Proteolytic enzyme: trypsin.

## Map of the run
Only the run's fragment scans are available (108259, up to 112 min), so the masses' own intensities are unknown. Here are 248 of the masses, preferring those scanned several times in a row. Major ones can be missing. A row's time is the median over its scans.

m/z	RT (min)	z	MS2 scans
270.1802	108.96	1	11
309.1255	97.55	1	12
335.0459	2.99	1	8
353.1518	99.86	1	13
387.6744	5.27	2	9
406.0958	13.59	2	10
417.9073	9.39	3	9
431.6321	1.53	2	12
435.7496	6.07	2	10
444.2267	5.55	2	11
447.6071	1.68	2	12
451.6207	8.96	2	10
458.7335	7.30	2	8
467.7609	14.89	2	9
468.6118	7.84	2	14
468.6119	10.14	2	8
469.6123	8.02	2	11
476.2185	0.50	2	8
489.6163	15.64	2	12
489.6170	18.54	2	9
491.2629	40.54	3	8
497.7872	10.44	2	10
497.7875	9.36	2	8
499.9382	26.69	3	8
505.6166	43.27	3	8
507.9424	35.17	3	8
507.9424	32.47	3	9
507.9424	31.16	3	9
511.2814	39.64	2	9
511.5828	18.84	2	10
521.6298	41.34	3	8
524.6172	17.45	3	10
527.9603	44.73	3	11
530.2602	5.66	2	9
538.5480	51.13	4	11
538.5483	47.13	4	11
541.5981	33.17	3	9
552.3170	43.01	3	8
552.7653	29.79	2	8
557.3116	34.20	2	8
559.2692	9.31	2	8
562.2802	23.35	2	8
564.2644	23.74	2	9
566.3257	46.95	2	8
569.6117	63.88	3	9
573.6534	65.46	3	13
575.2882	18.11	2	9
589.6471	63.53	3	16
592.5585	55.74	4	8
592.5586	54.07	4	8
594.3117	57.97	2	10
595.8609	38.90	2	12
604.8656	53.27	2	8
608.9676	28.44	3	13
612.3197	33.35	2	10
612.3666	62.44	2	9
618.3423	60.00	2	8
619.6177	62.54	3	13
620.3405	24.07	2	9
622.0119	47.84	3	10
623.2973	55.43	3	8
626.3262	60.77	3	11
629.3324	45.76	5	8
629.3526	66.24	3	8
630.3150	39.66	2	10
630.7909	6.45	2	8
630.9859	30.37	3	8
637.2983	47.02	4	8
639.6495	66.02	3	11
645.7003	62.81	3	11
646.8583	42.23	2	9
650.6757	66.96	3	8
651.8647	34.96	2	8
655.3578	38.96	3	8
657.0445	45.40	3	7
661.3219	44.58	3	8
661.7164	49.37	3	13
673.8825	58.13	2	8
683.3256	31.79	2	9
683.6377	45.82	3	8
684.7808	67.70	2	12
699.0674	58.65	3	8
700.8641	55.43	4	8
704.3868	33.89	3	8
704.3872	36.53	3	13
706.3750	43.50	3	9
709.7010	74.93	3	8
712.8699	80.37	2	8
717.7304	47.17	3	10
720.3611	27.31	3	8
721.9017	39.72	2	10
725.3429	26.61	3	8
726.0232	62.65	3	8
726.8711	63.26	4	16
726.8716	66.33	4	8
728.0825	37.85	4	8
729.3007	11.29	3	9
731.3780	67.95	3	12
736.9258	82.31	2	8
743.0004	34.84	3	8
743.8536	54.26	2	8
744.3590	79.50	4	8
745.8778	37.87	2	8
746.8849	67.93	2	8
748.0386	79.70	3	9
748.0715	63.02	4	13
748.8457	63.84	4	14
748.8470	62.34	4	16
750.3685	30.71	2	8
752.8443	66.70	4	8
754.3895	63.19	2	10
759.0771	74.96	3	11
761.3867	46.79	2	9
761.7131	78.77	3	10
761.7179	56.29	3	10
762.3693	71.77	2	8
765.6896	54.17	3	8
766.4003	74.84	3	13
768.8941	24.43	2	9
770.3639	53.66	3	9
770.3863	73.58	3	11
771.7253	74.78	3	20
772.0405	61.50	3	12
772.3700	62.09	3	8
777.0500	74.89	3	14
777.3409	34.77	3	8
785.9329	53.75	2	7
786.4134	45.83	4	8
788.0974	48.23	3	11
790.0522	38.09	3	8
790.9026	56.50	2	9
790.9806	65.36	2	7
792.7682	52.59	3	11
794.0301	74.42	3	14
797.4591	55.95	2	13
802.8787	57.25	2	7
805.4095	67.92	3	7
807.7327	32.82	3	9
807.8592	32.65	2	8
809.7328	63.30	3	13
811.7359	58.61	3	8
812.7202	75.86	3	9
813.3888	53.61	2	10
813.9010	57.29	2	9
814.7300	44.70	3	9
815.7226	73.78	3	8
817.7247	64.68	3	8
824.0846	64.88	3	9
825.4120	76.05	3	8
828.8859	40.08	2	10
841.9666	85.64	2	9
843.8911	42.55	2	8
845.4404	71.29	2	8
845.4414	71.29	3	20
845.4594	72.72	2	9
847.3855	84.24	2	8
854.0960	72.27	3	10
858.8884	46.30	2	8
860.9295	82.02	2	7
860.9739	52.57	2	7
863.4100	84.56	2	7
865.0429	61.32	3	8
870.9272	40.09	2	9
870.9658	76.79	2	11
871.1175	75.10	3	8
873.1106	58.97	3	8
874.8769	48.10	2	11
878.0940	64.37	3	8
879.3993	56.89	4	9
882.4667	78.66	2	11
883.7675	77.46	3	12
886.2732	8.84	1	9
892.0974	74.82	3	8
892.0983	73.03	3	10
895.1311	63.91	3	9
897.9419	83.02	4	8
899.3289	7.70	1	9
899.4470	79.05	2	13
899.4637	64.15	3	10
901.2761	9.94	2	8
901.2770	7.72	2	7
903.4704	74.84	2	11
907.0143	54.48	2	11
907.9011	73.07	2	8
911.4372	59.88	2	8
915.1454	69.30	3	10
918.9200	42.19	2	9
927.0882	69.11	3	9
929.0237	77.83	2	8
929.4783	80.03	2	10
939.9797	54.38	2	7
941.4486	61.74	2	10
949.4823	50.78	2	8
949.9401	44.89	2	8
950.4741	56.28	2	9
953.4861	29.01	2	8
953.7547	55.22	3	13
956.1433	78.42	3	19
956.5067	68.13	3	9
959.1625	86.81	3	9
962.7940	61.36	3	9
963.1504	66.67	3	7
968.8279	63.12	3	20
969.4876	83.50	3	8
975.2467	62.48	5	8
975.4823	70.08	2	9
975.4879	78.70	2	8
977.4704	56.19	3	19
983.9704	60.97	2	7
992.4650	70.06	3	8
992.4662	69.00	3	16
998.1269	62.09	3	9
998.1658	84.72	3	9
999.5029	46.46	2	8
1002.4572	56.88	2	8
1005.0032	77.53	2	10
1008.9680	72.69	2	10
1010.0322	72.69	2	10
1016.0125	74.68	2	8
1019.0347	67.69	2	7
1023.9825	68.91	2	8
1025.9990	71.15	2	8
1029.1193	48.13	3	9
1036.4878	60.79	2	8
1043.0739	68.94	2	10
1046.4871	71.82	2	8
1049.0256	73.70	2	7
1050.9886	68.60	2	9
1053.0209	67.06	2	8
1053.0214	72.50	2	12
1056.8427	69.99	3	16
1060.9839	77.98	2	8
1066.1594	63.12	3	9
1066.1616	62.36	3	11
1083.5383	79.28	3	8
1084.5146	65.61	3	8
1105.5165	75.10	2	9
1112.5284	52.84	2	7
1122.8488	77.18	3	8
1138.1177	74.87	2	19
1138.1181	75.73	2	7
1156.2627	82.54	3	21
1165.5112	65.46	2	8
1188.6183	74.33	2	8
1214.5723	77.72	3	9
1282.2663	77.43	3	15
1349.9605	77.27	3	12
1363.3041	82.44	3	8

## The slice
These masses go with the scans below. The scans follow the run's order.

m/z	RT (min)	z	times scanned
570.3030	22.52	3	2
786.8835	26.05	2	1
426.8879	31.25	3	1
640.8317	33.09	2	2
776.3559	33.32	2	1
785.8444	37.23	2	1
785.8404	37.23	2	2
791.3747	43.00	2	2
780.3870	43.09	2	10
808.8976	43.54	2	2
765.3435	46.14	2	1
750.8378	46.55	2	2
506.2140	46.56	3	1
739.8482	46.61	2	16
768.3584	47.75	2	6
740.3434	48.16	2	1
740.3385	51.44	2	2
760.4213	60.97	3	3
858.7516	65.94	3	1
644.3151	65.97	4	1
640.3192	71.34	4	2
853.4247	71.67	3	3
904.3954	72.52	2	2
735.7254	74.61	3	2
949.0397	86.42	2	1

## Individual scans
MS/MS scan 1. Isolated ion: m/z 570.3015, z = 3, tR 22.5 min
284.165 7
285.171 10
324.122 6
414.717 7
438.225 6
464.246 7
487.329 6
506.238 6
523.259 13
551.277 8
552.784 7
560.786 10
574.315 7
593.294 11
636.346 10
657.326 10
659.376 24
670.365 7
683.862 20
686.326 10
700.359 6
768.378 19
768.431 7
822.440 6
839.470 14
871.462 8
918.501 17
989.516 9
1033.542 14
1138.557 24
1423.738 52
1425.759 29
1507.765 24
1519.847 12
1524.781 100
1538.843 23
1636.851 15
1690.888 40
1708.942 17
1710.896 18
What each peak is: y13²⁺ (683.862) | y7 (768.431) | y8-NH3 (822.440) | y8 (839.470) | y10 (1033.542) | y14 (1423.738) | b15 (1425.759) | y15-NH3 (1507.765) | y15 (1524.781)
Proposed sequence: ALTGGYIGHAVTVANHK - 90%

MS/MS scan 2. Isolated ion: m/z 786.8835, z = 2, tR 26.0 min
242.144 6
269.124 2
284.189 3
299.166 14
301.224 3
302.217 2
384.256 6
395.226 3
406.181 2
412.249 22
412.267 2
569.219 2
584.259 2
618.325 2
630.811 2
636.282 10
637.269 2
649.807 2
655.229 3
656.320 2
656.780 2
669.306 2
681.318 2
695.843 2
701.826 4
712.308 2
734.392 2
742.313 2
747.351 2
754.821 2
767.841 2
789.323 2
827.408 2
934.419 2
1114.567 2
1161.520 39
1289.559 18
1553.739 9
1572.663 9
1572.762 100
What each peak is: b3 (284.189) | internal GIQ (299.166) | a4 (384.256) | b4-NH3 (395.226) | b4 (412.249) | y12-H2O²⁺ (636.282) | y13²⁺ (701.826) | y7 (747.351) | y12 (1289.559)
Proposed sequence: LGIQPMGEEASNQAK - 90%

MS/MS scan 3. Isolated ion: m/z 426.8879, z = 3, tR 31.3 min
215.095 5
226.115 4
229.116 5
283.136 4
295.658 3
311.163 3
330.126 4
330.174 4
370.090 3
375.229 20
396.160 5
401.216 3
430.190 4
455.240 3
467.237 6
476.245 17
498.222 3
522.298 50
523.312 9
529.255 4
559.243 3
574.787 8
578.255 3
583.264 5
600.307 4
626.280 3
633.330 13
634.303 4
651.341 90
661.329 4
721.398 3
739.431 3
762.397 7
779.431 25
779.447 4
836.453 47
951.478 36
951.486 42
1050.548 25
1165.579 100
What each peak is: none
Proposed sequence: unidentified

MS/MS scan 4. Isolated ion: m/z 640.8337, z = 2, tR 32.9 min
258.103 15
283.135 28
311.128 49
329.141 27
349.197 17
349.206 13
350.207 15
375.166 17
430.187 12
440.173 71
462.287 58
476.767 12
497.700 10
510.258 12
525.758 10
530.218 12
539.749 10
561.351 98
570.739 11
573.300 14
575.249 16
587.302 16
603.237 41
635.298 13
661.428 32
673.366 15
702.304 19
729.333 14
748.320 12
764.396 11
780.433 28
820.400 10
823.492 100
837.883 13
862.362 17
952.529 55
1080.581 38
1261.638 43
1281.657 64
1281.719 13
What each peak is: b3 (258.103) | b4-H2O (311.128) | b4 (329.141) | y3 (349.206) | b5-H2O (440.173) | y4 (462.287) | y8²⁺ (476.767) | y5 (561.351) | b6-H2O (603.237) | b7-H2O (702.304) | y7 (823.492) | y8 (952.529) | y10 (1080.581)
Proposed sequence: EAGAEYVVLTTK - 99%

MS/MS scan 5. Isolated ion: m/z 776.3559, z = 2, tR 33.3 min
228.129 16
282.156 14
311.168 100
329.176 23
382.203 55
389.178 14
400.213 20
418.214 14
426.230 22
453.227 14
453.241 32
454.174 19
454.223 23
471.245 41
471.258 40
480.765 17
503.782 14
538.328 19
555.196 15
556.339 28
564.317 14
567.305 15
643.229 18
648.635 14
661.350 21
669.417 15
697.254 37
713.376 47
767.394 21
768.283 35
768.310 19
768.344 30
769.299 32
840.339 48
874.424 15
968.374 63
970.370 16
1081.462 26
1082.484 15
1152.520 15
What each peak is: b2 (228.129) | b3-H2O (311.168) | b3 (329.176) | b4-H2O (382.203) | b4 (400.213) | b5-H2O (453.241) | y3 (454.174) | b5 (471.258) | y5 (697.254) | b7 (713.376) | y6 (768.310) | y8 (968.374) | y9 (1081.462) | y10 (1152.520)
Proposed sequence: (+57.02)-GLTAAIEAADQM(+15.99)C(+57.02)K - 70%; something else - 30%

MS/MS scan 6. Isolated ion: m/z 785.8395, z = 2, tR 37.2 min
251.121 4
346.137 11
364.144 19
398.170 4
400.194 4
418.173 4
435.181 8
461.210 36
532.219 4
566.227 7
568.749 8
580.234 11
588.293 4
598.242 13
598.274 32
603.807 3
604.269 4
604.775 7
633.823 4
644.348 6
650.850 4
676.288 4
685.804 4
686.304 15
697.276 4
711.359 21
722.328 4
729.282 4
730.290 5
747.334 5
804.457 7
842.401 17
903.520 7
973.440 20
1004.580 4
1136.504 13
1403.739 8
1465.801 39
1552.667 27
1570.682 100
What each peak is: b3-H2O (346.137) | b3 (364.144) | internal YAY (398.170) | b4 (435.181) | y4 (461.210) | y9²⁺ (568.749) | b5-H2O (580.234) | b5 (598.242) | y5 (598.274) | b10²⁺ (604.269) | y11²⁺ (685.804) | y6 (711.359) | b6 (729.282) | y7 (842.401) | y8 (973.440) | y9 (1136.504) | prec (1570.682)
Proposed sequence: EAYAYMMLHPGC(+57.02)K - 99%

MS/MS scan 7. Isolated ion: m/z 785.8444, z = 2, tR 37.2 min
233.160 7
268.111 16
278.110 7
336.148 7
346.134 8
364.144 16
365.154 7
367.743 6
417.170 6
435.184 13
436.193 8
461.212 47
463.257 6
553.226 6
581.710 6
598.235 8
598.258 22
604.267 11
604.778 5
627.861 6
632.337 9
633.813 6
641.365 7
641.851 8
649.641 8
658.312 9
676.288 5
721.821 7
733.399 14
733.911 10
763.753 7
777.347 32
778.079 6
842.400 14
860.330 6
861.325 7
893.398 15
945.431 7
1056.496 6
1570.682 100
Same precursor as scan 6 and at about the same time. Recurring here: that scan's b3, b4, b10²⁺, y4 and y7.
What each peak is: b3-H2O (346.134) | b3 (364.144) | b4-H2O (417.170) | b4 (435.184) | y4 (461.212) | b5 (598.258) | b10²⁺ (604.267) | prec-NH3²⁺ (777.347) | y7 (842.400) | b7 (860.330) | prec (1570.682)
Proposed sequence: EAYAYMMLHPGC(+57.02)K - 99%

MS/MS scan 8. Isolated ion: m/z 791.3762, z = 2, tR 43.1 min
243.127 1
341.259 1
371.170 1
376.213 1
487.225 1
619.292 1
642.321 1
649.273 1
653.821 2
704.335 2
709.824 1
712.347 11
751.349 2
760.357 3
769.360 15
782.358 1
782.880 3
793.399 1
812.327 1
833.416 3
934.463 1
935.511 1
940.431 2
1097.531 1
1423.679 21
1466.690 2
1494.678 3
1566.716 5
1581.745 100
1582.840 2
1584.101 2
What each peak is: internal PC(+57.02)L (371.170) | y4 (376.213) | b6 (642.321) | y13²⁺ (712.347) | prec-NH3²⁺ (782.880) | y9 (940.431) | y13 (1423.679) | prec (1581.745)
Proposed sequence: GTPC(+57.02)LIAVEQDATGK + a sodium ion in place of a proton (+21.982 Da) (site open) - 40%; something else - 60%

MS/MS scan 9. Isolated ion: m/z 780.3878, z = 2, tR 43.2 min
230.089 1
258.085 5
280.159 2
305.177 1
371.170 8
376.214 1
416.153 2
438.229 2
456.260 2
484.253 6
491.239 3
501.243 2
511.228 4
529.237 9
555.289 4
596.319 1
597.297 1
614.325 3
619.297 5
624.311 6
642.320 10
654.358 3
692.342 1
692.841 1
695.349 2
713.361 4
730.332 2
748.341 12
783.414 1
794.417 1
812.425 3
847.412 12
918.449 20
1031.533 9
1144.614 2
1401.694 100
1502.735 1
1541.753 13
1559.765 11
What each peak is: y3 (305.177) | internal PC(+57.02)L (371.170) | y4 (376.214) | b4 (416.153) | internal PC(+57.02)LI (484.253) | y5 (491.239) | a5 (501.243) | b5-H2O (511.228) | b5 (529.237) | internal PC(+57.02)LIA (555.289) | a6 (614.325) | y6 (619.297) | b6-H2O (624.311) | b6 (642.320) | internal PC(+57.02)LIAV (654.358) | y13-H2O²⁺ (692.342) | y13-NH3²⁺ (692.841) | b7-H2O (695.349) | b7 (713.361) | y7-H2O (730.332) | y7 (748.341) | b8-H2O (794.417) | b8 (812.425) | y8 (847.412) | y9 (918.449) | y10 (1031.533) | y11 (1144.614) | y13 (1401.694) | y14 (1502.735) | prec (1559.765)
Proposed sequence: GTPC(+57.02)LIAVEQDATGK - 99%

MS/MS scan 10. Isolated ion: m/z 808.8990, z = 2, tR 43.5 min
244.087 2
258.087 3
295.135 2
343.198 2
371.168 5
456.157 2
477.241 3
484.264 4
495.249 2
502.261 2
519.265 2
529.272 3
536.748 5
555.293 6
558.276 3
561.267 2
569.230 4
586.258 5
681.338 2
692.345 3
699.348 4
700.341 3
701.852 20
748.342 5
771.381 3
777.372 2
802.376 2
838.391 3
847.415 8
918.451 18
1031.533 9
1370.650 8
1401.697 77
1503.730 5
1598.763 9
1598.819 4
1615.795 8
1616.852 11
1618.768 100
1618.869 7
What each peak is: b3-H2O (295.135) | internal PC(+57.02)LIA (555.293) | b5 (586.258) | b6-H2O (681.338) | y13-H2O²⁺ (692.345) | b6 (699.348) | y7 (748.342) | y8 (847.415) | y9 (918.451) | y10 (1031.533) | y13 (1401.697)
Proposed sequence: (+57.02)-GTPC(+57.02)LIAVEQDATGK - 35%; something else - 65%

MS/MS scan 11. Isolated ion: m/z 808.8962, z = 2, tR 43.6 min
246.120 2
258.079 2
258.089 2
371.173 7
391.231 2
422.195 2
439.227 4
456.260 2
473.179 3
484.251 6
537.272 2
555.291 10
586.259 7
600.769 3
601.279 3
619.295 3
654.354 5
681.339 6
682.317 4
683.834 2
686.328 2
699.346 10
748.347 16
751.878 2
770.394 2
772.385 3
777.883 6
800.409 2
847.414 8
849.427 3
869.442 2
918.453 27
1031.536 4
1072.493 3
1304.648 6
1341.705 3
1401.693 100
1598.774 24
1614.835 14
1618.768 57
Against scan 9, this peptide measures about 57.02 Da heavier. Shared peaks include that scan's y6, y7, y8, y9, y10 and y13. Moved by the same mass: that scan's b4 to 473.179, b5 to 586.259, b6 to 699.346, b7 to 770.394, b8 to 869.442.
What each peak is: internal PC(+57.02) (258.089) | internal PC(+57.02)L (371.173) | b4 (473.179) | internal PC(+57.02)LIA (555.291) | b5 (586.259) | y6 (619.295) | b6-H2O (681.339) | b6 (699.346) | y7 (748.347) | y14²⁺ (751.878) | b7 (770.394) | y8 (847.414) | b8 (869.442) | y9 (918.453) | y10 (1031.536) | y12 (1304.648) | y13 (1401.693)
Proposed sequence: (+57.02)-GTPC(+57.02)LIAVEQDATGK - 85%; something else - 15%

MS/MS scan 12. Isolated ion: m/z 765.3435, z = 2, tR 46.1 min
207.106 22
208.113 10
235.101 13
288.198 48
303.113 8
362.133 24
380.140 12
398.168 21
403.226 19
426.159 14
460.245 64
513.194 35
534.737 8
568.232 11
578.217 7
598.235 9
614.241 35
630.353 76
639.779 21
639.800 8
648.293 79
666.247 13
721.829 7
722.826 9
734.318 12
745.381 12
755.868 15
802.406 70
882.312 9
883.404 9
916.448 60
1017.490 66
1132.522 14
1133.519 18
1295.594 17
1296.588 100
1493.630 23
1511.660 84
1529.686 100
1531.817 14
What each peak is: y2 (288.198) | internal YDT-H2O (362.133) | internal YDT (380.140) | b3 (398.168) | y3 (403.226) | y4 (460.245) | b4 (513.194) | b5 (614.241) | y6 (630.353) | y12-NH3²⁺ (639.779) | y12²⁺ (648.293) | y13²⁺ (721.829) | y7 (745.381) | y8 (802.406) | b8-H2O (882.312) | y9 (916.448) | y10 (1017.490) | y11 (1132.522) | y11+i (1133.519) | y12 (1295.594) | prec (1529.686)
Proposed sequence: SFYDTNGDGIGDLR - 99%

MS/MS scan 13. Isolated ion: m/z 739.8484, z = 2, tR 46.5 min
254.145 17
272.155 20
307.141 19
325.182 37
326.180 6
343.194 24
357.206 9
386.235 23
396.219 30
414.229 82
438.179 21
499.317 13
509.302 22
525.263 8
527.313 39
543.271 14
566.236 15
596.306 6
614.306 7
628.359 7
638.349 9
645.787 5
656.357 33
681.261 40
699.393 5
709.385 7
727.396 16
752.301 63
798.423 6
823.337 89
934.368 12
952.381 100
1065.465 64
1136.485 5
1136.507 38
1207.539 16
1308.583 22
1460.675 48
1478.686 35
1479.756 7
What each peak is: b3-H2O (254.145) | b3 (272.155) | y2 (307.141) | b4-H2O (325.182) | b4 (343.194) | a5 (386.235) | b5-H2O (396.219) | b5 (414.229) | y3 (438.179) | a6 (499.317) | b6-H2O (509.302) | b6 (527.313) | y4 (566.236) | a7 (628.359) | b7-H2O (638.349) | y12-H2O²⁺ (645.787) | b7 (656.357) | y5 (681.261) | b8-H2O (709.385) | b8 (727.396) | y6 (752.301) | b9 (798.423) | y7 (823.337) | y8-H2O (934.368) | y8 (952.381) | y9 (1065.465) | y10 (1136.507) | y11 (1207.539) | y12 (1308.583) | prec (1478.686)
Proposed sequence: GLTAAIEAADQMC(+57.02)K - 99%

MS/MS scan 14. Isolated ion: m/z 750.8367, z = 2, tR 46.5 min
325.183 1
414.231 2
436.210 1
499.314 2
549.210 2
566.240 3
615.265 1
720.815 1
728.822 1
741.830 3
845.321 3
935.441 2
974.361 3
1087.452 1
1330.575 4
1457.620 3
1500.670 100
What each peak is: b4-H2O (325.183) | b5 (414.231) | y4-NH3 (549.210) | y4 (566.240) | y11²⁺ (615.265) | prec-H2O²⁺ (741.830) | y7 (845.321) | b10 (935.441) | y8 (974.361) | y9 (1087.452) | y12 (1330.575) | prec (1500.670)
Proposed sequence: GLTAAIEAADQMC(+57.02)K + a sodium ion in place of a proton (+21.982 Da) (site open) - 40%; something else - 60%

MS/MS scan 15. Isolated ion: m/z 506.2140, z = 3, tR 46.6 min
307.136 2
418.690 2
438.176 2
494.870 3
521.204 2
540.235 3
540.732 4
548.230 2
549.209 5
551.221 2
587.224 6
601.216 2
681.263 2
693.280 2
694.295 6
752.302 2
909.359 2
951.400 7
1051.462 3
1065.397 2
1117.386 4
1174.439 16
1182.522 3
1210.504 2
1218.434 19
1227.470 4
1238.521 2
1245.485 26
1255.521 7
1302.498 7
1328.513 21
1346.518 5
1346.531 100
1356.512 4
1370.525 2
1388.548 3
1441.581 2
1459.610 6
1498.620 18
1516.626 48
Against scan 13, the neutral mass is about 37.94 Da heavier. Recurring here: that scan's y2, y3, y5 and y6. Moved by the same mass: that scan's b7 to 694.295, y10 to 1174.439, y11 to 1245.485, y12 to 1346.531.
What each peak is: y2 (307.136) | y3 (438.176) | y4-H2O (548.230) | y4-NH3 (549.209) | y5 (681.263) | b7 (694.295) | y6 (752.302) | b10 (951.400) | y10 (1174.439) | b12 (1210.504) | y11-H2O (1227.470) | y11 (1245.485) | y12-H2O (1328.513) | y12 (1346.531) | b13 (1370.525) | y13-H2O (1441.581) | y13 (1459.610) | prec (1516.626)
Proposed sequence: GLTAAIEAADQMC(+57.02)K and a calcium ion in place of two protons (+37.947 Da), position not fixed by the fragments - 90%

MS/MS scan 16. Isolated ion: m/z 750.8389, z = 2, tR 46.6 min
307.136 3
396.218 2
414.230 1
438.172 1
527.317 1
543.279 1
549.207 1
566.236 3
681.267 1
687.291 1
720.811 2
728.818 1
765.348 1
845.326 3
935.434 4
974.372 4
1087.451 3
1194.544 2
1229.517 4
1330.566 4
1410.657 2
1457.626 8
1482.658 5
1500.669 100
Relative to scan 13, this peptide measures about 21.98 Da heavier. Recurring here: scan 13's b5, b6, y2 and y4. Shifted by that mass: scan 13's y7 to 845.326, y8 to 974.372, y9 to 1087.451, y11 to 1229.517, y12 to 1330.566.
What each peak is: y2 (307.136) | b5-H2O (396.218) | b5 (414.230) | b6 (527.317) | y4-NH3 (549.207) | y4 (566.236) | y7 (845.326) | b10 (935.434) | y8 (974.372) | y9 (1087.451) | b12 (1194.544) | y11 (1229.517) | y12 (1330.566) | prec (1500.669)
Proposed sequence: GLTAAIEAADQMC(+57.02)K + a sodium ion in place of a proton (+21.982 Da) (site open) - 90%

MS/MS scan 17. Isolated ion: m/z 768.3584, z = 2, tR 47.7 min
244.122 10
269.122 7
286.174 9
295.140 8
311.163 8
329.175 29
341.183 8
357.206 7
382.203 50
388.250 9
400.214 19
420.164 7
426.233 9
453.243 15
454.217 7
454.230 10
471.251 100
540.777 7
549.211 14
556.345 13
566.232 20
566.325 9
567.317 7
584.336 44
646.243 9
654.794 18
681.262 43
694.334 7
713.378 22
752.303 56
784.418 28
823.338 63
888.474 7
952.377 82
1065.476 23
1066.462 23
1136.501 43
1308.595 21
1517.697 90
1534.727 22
Against scan 13, the neutral mass is about 57.02 Da heavier. Recurring here: that scan's y4, y5, y6, y7, y8, y9, y10 and y12. Moved by the same mass: scan 13's b3 to 329.175, b4 to 400.214, b5 to 471.251, b6 to 584.336, b7 to 713.378.
What each peak is: internal LTA (286.174) | b3-H2O (311.163) | b3 (329.175) | b4-H2O (382.203) | b4 (400.214) | b5-H2O (453.243) | b5 (471.251) | y4-NH3 (549.211) | a6 (556.345) | y4 (566.232) | b6-H2O (566.325) | b6 (584.336) | y12²⁺ (654.794) | y5 (681.262) | b7 (713.378) | y6 (752.303) | b8 (784.418) | y7 (823.338) | y8 (952.377) | y9 (1065.476) | y10 (1136.501) | y12 (1308.595)
Proposed sequence: (+57.02)-GLTAAIEAADQMC(+57.02)K - 60%; something else - 40%

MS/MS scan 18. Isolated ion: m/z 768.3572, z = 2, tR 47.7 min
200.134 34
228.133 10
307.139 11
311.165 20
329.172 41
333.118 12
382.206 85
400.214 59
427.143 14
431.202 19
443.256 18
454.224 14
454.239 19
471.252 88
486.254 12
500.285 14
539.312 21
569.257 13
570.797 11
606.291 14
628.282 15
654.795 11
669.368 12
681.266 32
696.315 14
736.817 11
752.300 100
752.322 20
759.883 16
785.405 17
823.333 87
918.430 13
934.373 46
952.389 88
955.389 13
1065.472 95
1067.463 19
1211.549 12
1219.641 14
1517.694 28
Relative to scan 13, this peptide measures about 57.02 Da heavier. Recurring here: that scan's y2, y5, y6, y7, y8 and y9. Shifted by that mass: scan 13's b4 to 400.214, b5 to 471.252.
What each peak is: a2 (200.134) | b2 (228.133) | y2 (307.139) | b3-H2O (311.165) | b4-H2O (382.206) | b4 (400.214) | a5 (443.256) | b5 (471.252) | y12²⁺ (654.795) | y5 (681.266) | y6 (752.300) | y7 (823.333) | y8-H2O (934.373) | y8 (952.389) | y9 (1065.472) | b12-H2O (1211.549)
Proposed sequence: (+57.02)-GLTAAIEAADQMC(+57.02)K - 75%; something else - 25%

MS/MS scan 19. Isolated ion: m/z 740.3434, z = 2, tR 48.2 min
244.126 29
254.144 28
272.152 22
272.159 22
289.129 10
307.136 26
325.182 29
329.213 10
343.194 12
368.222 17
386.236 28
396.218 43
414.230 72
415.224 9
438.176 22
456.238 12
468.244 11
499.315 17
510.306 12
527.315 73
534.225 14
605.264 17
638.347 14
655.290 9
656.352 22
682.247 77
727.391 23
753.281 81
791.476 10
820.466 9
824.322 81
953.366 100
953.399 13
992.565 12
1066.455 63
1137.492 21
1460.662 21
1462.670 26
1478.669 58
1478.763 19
Compared with scan 13, the neutral mass is about 0.99 Da heavier. Shared peaks include that scan's b3, b4, b5, b6, b7, b8, y2 and y3. Shifted by that mass: scan 13's y5 to 682.247, y6 to 753.281, y7 to 824.322, y8 to 953.366, y9 to 1066.455.
What each peak is: internal TAA (244.126) | b3-H2O (254.144) | b3 (272.159) | y2-H2O (289.129) | y2 (307.136) | b4-H2O (325.182) | b4 (343.194) | a5 (386.236) | b5-H2O (396.218) | b5 (414.230) | y3 (438.176) | b6 (527.315) | b7-H2O (638.347) | y12²⁺ (655.290) | b7 (656.352) | y5 (682.247) | b8 (727.391) | y6 (753.281) | y7 (824.322) | y8 (953.366) | y9 (1066.455) | y10 (1137.492)
Proposed sequence: GLTAAIEAADQ(+0.98)MC(+57.02)K - 98%

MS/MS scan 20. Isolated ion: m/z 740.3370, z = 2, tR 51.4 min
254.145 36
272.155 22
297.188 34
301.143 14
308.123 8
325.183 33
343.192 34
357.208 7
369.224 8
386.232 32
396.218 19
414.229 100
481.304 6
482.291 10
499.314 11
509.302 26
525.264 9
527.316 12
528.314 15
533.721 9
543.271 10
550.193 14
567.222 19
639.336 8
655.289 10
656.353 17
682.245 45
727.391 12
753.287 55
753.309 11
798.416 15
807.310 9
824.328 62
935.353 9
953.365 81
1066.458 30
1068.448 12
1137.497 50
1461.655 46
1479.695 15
Same precursor as scan 19, but 3 min later. The peaks in common include that scan's b8, y5, y6, y7, y8, y9, y10 and y12²⁺.
What each peak is: b3-H2O (254.145) | b3 (272.155) | b4-H2O (325.183) | b4 (343.192) | internal LTAA (357.208) | b5-H2O (396.218) | b5 (414.229) | b6-H2O (509.302) | b6 (527.316) | y9²⁺ (533.721) | y4-NH3 (550.193) | y4 (567.222) | y12²⁺ (655.289) | b7 (656.353) | y5 (682.245) | b8 (727.391) | y6 (753.287) | b9 (798.416) | y7-NH3 (807.310) | y7 (824.328) | y8-H2O (935.353) | y8 (953.365) | y9 (1066.458) | y10 (1137.497)
Proposed sequence: GLTAAIEAADQ(+0.98)MC(+57.02)K - 90%

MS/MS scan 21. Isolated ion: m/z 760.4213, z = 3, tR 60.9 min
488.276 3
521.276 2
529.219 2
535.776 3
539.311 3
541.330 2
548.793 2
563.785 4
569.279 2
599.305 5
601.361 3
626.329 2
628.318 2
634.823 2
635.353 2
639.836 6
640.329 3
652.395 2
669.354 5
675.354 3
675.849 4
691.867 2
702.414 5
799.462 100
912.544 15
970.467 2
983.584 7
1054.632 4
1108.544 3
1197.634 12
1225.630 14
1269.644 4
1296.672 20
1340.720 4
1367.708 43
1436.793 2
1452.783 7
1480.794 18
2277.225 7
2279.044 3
What each peak is: y5 (488.276) | internal PTINI (539.311) | b5 (541.330) | b11²⁺ (563.785) | y6 (601.361) | b13-H2O²⁺ (639.836) | b13-NH3²⁺ (640.329) | b14-H2O²⁺ (675.354) | b14-NH3²⁺ (675.849) | y7 (702.414) | y8 (799.462) | y9 (912.544) | b9 (970.467) | y10 (983.584) | y11 (1054.632) | b11-H2O (1108.544) | a12 (1197.634) | b12 (1225.630) | b13 (1296.672) | b14 (1367.708) | b15 (1480.794)
Proposed sequence: VKEALGEENVGVAALPTINIGGK - 90%

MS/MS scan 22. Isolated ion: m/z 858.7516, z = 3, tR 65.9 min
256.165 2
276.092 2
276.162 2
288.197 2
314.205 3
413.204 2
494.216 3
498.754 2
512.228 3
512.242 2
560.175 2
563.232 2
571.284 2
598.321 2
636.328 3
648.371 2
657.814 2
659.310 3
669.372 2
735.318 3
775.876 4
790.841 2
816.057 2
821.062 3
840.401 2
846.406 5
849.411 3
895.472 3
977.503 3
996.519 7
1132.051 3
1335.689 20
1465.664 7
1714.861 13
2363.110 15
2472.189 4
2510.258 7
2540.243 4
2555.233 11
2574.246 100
What each peak is: b3 (314.205) | y8²⁺ (498.754) | y20³⁺ (821.062) | b14²⁺ (840.401) | y7 (895.472) | y16²⁺ (977.503) | y8 (996.519) | y11 (1335.689) | b12 (1465.664) | prec (2574.246)
Proposed sequence: IVTC(+57.02)M(+15.99)IFKDDPEITMFDLNKK - 90%

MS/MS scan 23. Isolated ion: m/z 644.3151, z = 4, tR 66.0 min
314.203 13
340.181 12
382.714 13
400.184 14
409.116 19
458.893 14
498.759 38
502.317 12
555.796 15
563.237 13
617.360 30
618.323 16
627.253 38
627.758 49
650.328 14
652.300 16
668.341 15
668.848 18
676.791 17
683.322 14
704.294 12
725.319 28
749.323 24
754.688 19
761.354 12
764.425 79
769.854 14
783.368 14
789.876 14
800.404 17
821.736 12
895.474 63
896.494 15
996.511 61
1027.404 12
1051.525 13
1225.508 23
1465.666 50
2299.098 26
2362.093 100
The same neutral mass as scan 22, at another charge and at about the same time. Recurring here: scan 22's b3, b12, y7, y8 and y8²⁺.
What each peak is: b3 (314.203) | y6²⁺ (382.714) | internal TC(+57.02)M(+15.99) (409.116) | y8²⁺ (498.759) | y5 (617.360) | y11²⁺ (668.341) | y11²⁺+i (668.848) | y6 (764.425) | y13²⁺ (783.368) | b13²⁺ (789.876) | y7 (895.474) | y8 (996.511) | b12 (1465.666) | y19 (2362.093)
Proposed sequence: IVTC(+57.02)M(+15.99)IFKDDPEITMFDLNKK - 90%

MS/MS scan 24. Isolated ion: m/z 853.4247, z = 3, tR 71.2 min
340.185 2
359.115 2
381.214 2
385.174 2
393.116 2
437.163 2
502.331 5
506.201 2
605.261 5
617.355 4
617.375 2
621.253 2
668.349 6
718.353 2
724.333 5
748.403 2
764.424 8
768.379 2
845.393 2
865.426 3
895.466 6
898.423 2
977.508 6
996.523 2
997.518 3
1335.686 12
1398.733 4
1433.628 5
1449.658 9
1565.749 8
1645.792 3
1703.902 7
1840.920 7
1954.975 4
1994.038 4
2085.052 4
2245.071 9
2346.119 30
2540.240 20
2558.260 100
Relative to scan 23, this peptide measures about 15.98 Da lighter. The peaks in common include scan 23's y5, y6, y7, y8 and y11²⁺. Shifted by that mass: scan 23's b12 to 1449.658, y19 to 2346.119.
What each peak is: internal PEI (340.185) | y4 (502.331) | y5 (617.355) | y11²⁺ (668.349) | b6 (718.353) | y6 (764.424) | b7 (865.426) | y7 (895.466) | y16²⁺ (977.508) | y8 (996.523) | y11 (1335.686) | b12 (1449.658) | y13 (1565.749) | b14-H2O (1645.792) | y15 (1840.920) | y17 (2085.052) | y18 (2245.071) | y19 (2346.119) | prec (2558.260)
Proposed sequence: IVTC(+57.02)MIFKDDPEITMFDLNKK - 99%

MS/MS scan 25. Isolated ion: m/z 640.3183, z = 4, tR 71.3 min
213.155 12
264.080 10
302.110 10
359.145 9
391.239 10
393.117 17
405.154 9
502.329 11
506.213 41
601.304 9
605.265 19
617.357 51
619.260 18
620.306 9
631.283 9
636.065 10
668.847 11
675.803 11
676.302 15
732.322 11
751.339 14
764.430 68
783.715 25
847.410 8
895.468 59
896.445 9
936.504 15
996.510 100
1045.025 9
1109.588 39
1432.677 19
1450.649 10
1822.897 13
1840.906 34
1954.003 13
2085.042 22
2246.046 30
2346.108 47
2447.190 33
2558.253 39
The same neutral mass as scan 24, at another charge and at about the same time. Recurring here: scan 24's y4, y5, y6, y7, y8, y15, y17 and y19.
What each peak is: y4 (502.329) | y5 (617.357) | prec-NH3⁴⁺ (636.065) | y6 (764.430) | b7-H2O (847.410) | y7 (895.468) | y8 (996.510) | y9 (1109.588) | y15-H2O (1822.897) | y15 (1840.906) | y16 (1954.003) | y17 (2085.042) | y19 (2346.108) | prec (2558.253)
Proposed sequence: IVTC(+57.02)MIFKDDPEITMFDLNKK - 99%

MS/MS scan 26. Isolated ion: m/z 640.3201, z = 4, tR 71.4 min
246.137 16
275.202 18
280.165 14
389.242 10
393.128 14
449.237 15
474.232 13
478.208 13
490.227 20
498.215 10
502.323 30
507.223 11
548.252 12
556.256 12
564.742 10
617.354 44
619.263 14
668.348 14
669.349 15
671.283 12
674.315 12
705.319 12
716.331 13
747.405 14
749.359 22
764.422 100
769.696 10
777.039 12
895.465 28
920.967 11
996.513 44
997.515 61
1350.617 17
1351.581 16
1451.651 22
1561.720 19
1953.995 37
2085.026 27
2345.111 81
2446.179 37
The same neutral mass as scan 24, in a different charge state and at about the same time. The peaks in common include that scan's y4, y5, y6, y7, y8, y11²⁺ and y17.
What each peak is: y2 (275.202) | y3 (389.242) | b4 (474.232) | internal FDLN (490.227) | y4 (502.323) | internal MFDL (507.223) | y5 (617.354) | y11²⁺ (668.348) | b12-H2O²⁺ (716.331) | y6-NH3 (747.405) | y6 (764.422) | y7 (895.465) | y15²⁺ (920.967) | y8 (996.513) | y16 (1953.995) | y17 (2085.026)
Proposed sequence: IVTC(+57.02)MIFKDDPEITMFDLNKK - 90%

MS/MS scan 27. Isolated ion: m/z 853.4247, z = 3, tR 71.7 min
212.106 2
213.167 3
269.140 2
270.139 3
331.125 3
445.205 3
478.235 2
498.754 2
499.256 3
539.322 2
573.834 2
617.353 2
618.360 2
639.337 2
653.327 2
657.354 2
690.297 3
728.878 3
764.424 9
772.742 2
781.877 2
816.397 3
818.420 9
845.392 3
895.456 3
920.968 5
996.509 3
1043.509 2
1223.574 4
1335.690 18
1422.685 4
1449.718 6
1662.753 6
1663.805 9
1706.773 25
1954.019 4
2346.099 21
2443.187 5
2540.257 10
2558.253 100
The same precursor as scan 24 and at about the same time. Shared peaks include scan 24's y5, y6, y7, y8, y11 and y19.
What each peak is: y8²⁺ (498.754) | y5 (617.353) | y6 (764.424) | b13²⁺ (781.877) | y7 (895.456) | y15²⁺ (920.968) | y8 (996.509) | b10 (1223.574) | y11 (1335.690) | b14 (1663.805) | y16 (1954.019) | y19 (2346.099) | prec (2558.253)
Proposed sequence: IVTC(+57.02)MIFKDDPEITMFDLNKK - 90%

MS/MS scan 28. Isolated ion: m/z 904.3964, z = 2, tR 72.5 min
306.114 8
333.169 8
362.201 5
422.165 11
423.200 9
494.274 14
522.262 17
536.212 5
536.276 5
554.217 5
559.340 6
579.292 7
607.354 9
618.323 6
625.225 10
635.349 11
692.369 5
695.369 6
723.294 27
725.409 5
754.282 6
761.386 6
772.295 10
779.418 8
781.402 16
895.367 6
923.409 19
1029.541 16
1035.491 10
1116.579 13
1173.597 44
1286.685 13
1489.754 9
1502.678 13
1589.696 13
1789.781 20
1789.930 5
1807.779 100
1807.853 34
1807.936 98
What each peak is: b3 (306.114) | y3 (422.165) | b6 (625.225) | y6 (723.294) | b7-H2O (754.282) | b7 (772.295) | y8 (923.409) | y13 (1502.678) | y14 (1589.696) | prec (1807.779)
Proposed sequence: MSSFGDFISLSDVC(+57.02)DK - 90%

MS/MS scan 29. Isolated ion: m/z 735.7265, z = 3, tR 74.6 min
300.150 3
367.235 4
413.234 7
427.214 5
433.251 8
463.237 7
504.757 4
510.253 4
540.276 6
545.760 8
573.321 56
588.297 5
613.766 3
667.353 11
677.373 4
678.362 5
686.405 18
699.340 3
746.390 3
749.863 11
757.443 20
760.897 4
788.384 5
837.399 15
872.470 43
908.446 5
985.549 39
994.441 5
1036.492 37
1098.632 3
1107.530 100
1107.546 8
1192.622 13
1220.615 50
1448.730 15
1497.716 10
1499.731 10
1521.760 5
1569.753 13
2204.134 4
What each peak is: internal ALID (413.234) | internal PETV (427.214) | b3 (433.251) | b9-NH3²⁺ (545.760) | y5 (573.321) | b11²⁺ (667.353) | b5 (677.373) | y6 (686.405) | y7 (757.443) | b6 (837.399) | y8 (872.470) | b7 (908.446) | y9 (985.549) | b8 (1036.492) | y10 (1098.632) | b9 (1107.546) | a10 (1192.622) | b10 (1220.615) | b12 (1448.730)
Proposed sequence: LYRPFC(+57.02)AQALIDAIPETVK - 99%

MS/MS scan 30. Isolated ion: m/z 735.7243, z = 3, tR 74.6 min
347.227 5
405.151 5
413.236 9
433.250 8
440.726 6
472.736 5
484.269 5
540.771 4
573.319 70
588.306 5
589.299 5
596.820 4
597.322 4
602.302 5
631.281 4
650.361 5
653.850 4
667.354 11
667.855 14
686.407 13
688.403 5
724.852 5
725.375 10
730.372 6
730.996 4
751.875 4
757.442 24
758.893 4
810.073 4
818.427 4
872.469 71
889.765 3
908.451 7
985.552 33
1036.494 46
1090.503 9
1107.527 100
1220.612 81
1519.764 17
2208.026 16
The same precursor as scan 29 and at about the same time. Recurring here: scan 29's b9, b10, b11²⁺, y5, y6, y7, y8 and y9.
What each peak is: y3 (347.227) | internal ALID (413.236) | b3 (433.250) | y9-H2O²⁺ (484.269) | y5 (573.319) | b10-NH3²⁺ (602.302) | b11²⁺ (667.354) | b11²⁺+i (667.855) | y6 (686.407) | b13-NH3²⁺ (751.875) | y7 (757.442) | y8 (872.469) | b7 (908.451) | y9 (985.552) | b8 (1036.494) | b9-NH3 (1090.503) | b9 (1107.527) | b10 (1220.612) | b13 (1519.764)
Proposed sequence: LYRPFC(+57.02)AQALIDAIPETVK - 99%

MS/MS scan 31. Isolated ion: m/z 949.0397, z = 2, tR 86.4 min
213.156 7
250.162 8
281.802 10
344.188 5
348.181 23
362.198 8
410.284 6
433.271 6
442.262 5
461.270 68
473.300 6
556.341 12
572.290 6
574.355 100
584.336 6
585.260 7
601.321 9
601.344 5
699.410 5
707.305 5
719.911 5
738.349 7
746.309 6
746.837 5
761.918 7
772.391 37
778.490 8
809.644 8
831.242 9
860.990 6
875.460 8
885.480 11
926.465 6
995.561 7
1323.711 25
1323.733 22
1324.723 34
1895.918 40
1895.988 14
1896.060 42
What each peak is: b4 (461.270) | b5-H2O (556.341) | b5 (574.355) | y7 (772.391) | b15²⁺ (860.990) | y8 (885.480) | y12 (1323.733)
Proposed sequence: TFVIIPELVLPNREVAS - 70%; something else - 30%

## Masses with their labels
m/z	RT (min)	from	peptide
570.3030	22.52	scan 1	ALTGGYIGHAVTVANHK
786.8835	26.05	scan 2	LGIQPMGEEASNQAK
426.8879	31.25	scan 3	no label
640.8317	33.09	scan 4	EAGAEYVVLTTK
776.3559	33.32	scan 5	(+57.02)-GLTAAIEAADQM(+15.99)C(+57.02)K (uncertain)
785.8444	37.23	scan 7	EAYAYMMLHPGC(+57.02)K
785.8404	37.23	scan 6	EAYAYMMLHPGC(+57.02)K
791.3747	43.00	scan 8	GTPC(+57.02)LIAVEQDATGK plus a sodium ion in place of a proton (+21.982 Da), site not determined (only a guess)
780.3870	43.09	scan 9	GTPC(+57.02)LIAVEQDATGK
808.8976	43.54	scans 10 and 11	(+57.02)-GTPC(+57.02)LIAVEQDATGK
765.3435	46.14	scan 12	SFYDTNGDGIGDLR
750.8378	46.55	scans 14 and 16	GLTAAIEAADQMC(+57.02)K, carrying a sodium ion in place of a proton (+21.982 Da) at an undetermined site
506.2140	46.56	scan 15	GLTAAIEAADQMC(+57.02)K with a calcium ion in place of two protons (+37.947 Da); the site is not settled
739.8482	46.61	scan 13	GLTAAIEAADQMC(+57.02)K
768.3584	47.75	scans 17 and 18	(+57.02)-GLTAAIEAADQMC(+57.02)K (uncertain)
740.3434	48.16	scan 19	GLTAAIEAADQ(+0.98)MC(+57.02)K
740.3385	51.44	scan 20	GLTAAIEAADQ(+0.98)MC(+57.02)K
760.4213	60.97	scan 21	VKEALGEENVGVAALPTINIGGK
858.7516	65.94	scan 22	IVTC(+57.02)M(+15.99)IFKDDPEITMFDLNKK
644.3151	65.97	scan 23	IVTC(+57.02)M(+15.99)IFKDDPEITMFDLNKK
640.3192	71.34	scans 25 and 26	IVTC(+57.02)MIFKDDPEITMFDLNKK
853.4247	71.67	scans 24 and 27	IVTC(+57.02)MIFKDDPEITMFDLNKK
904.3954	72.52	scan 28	MSSFGDFISLSDVC(+57.02)DK
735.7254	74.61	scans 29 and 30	LYRPFC(+57.02)AQALIDAIPETVK
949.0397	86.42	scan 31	TFVIIPELVLPNREVAS (uncertain)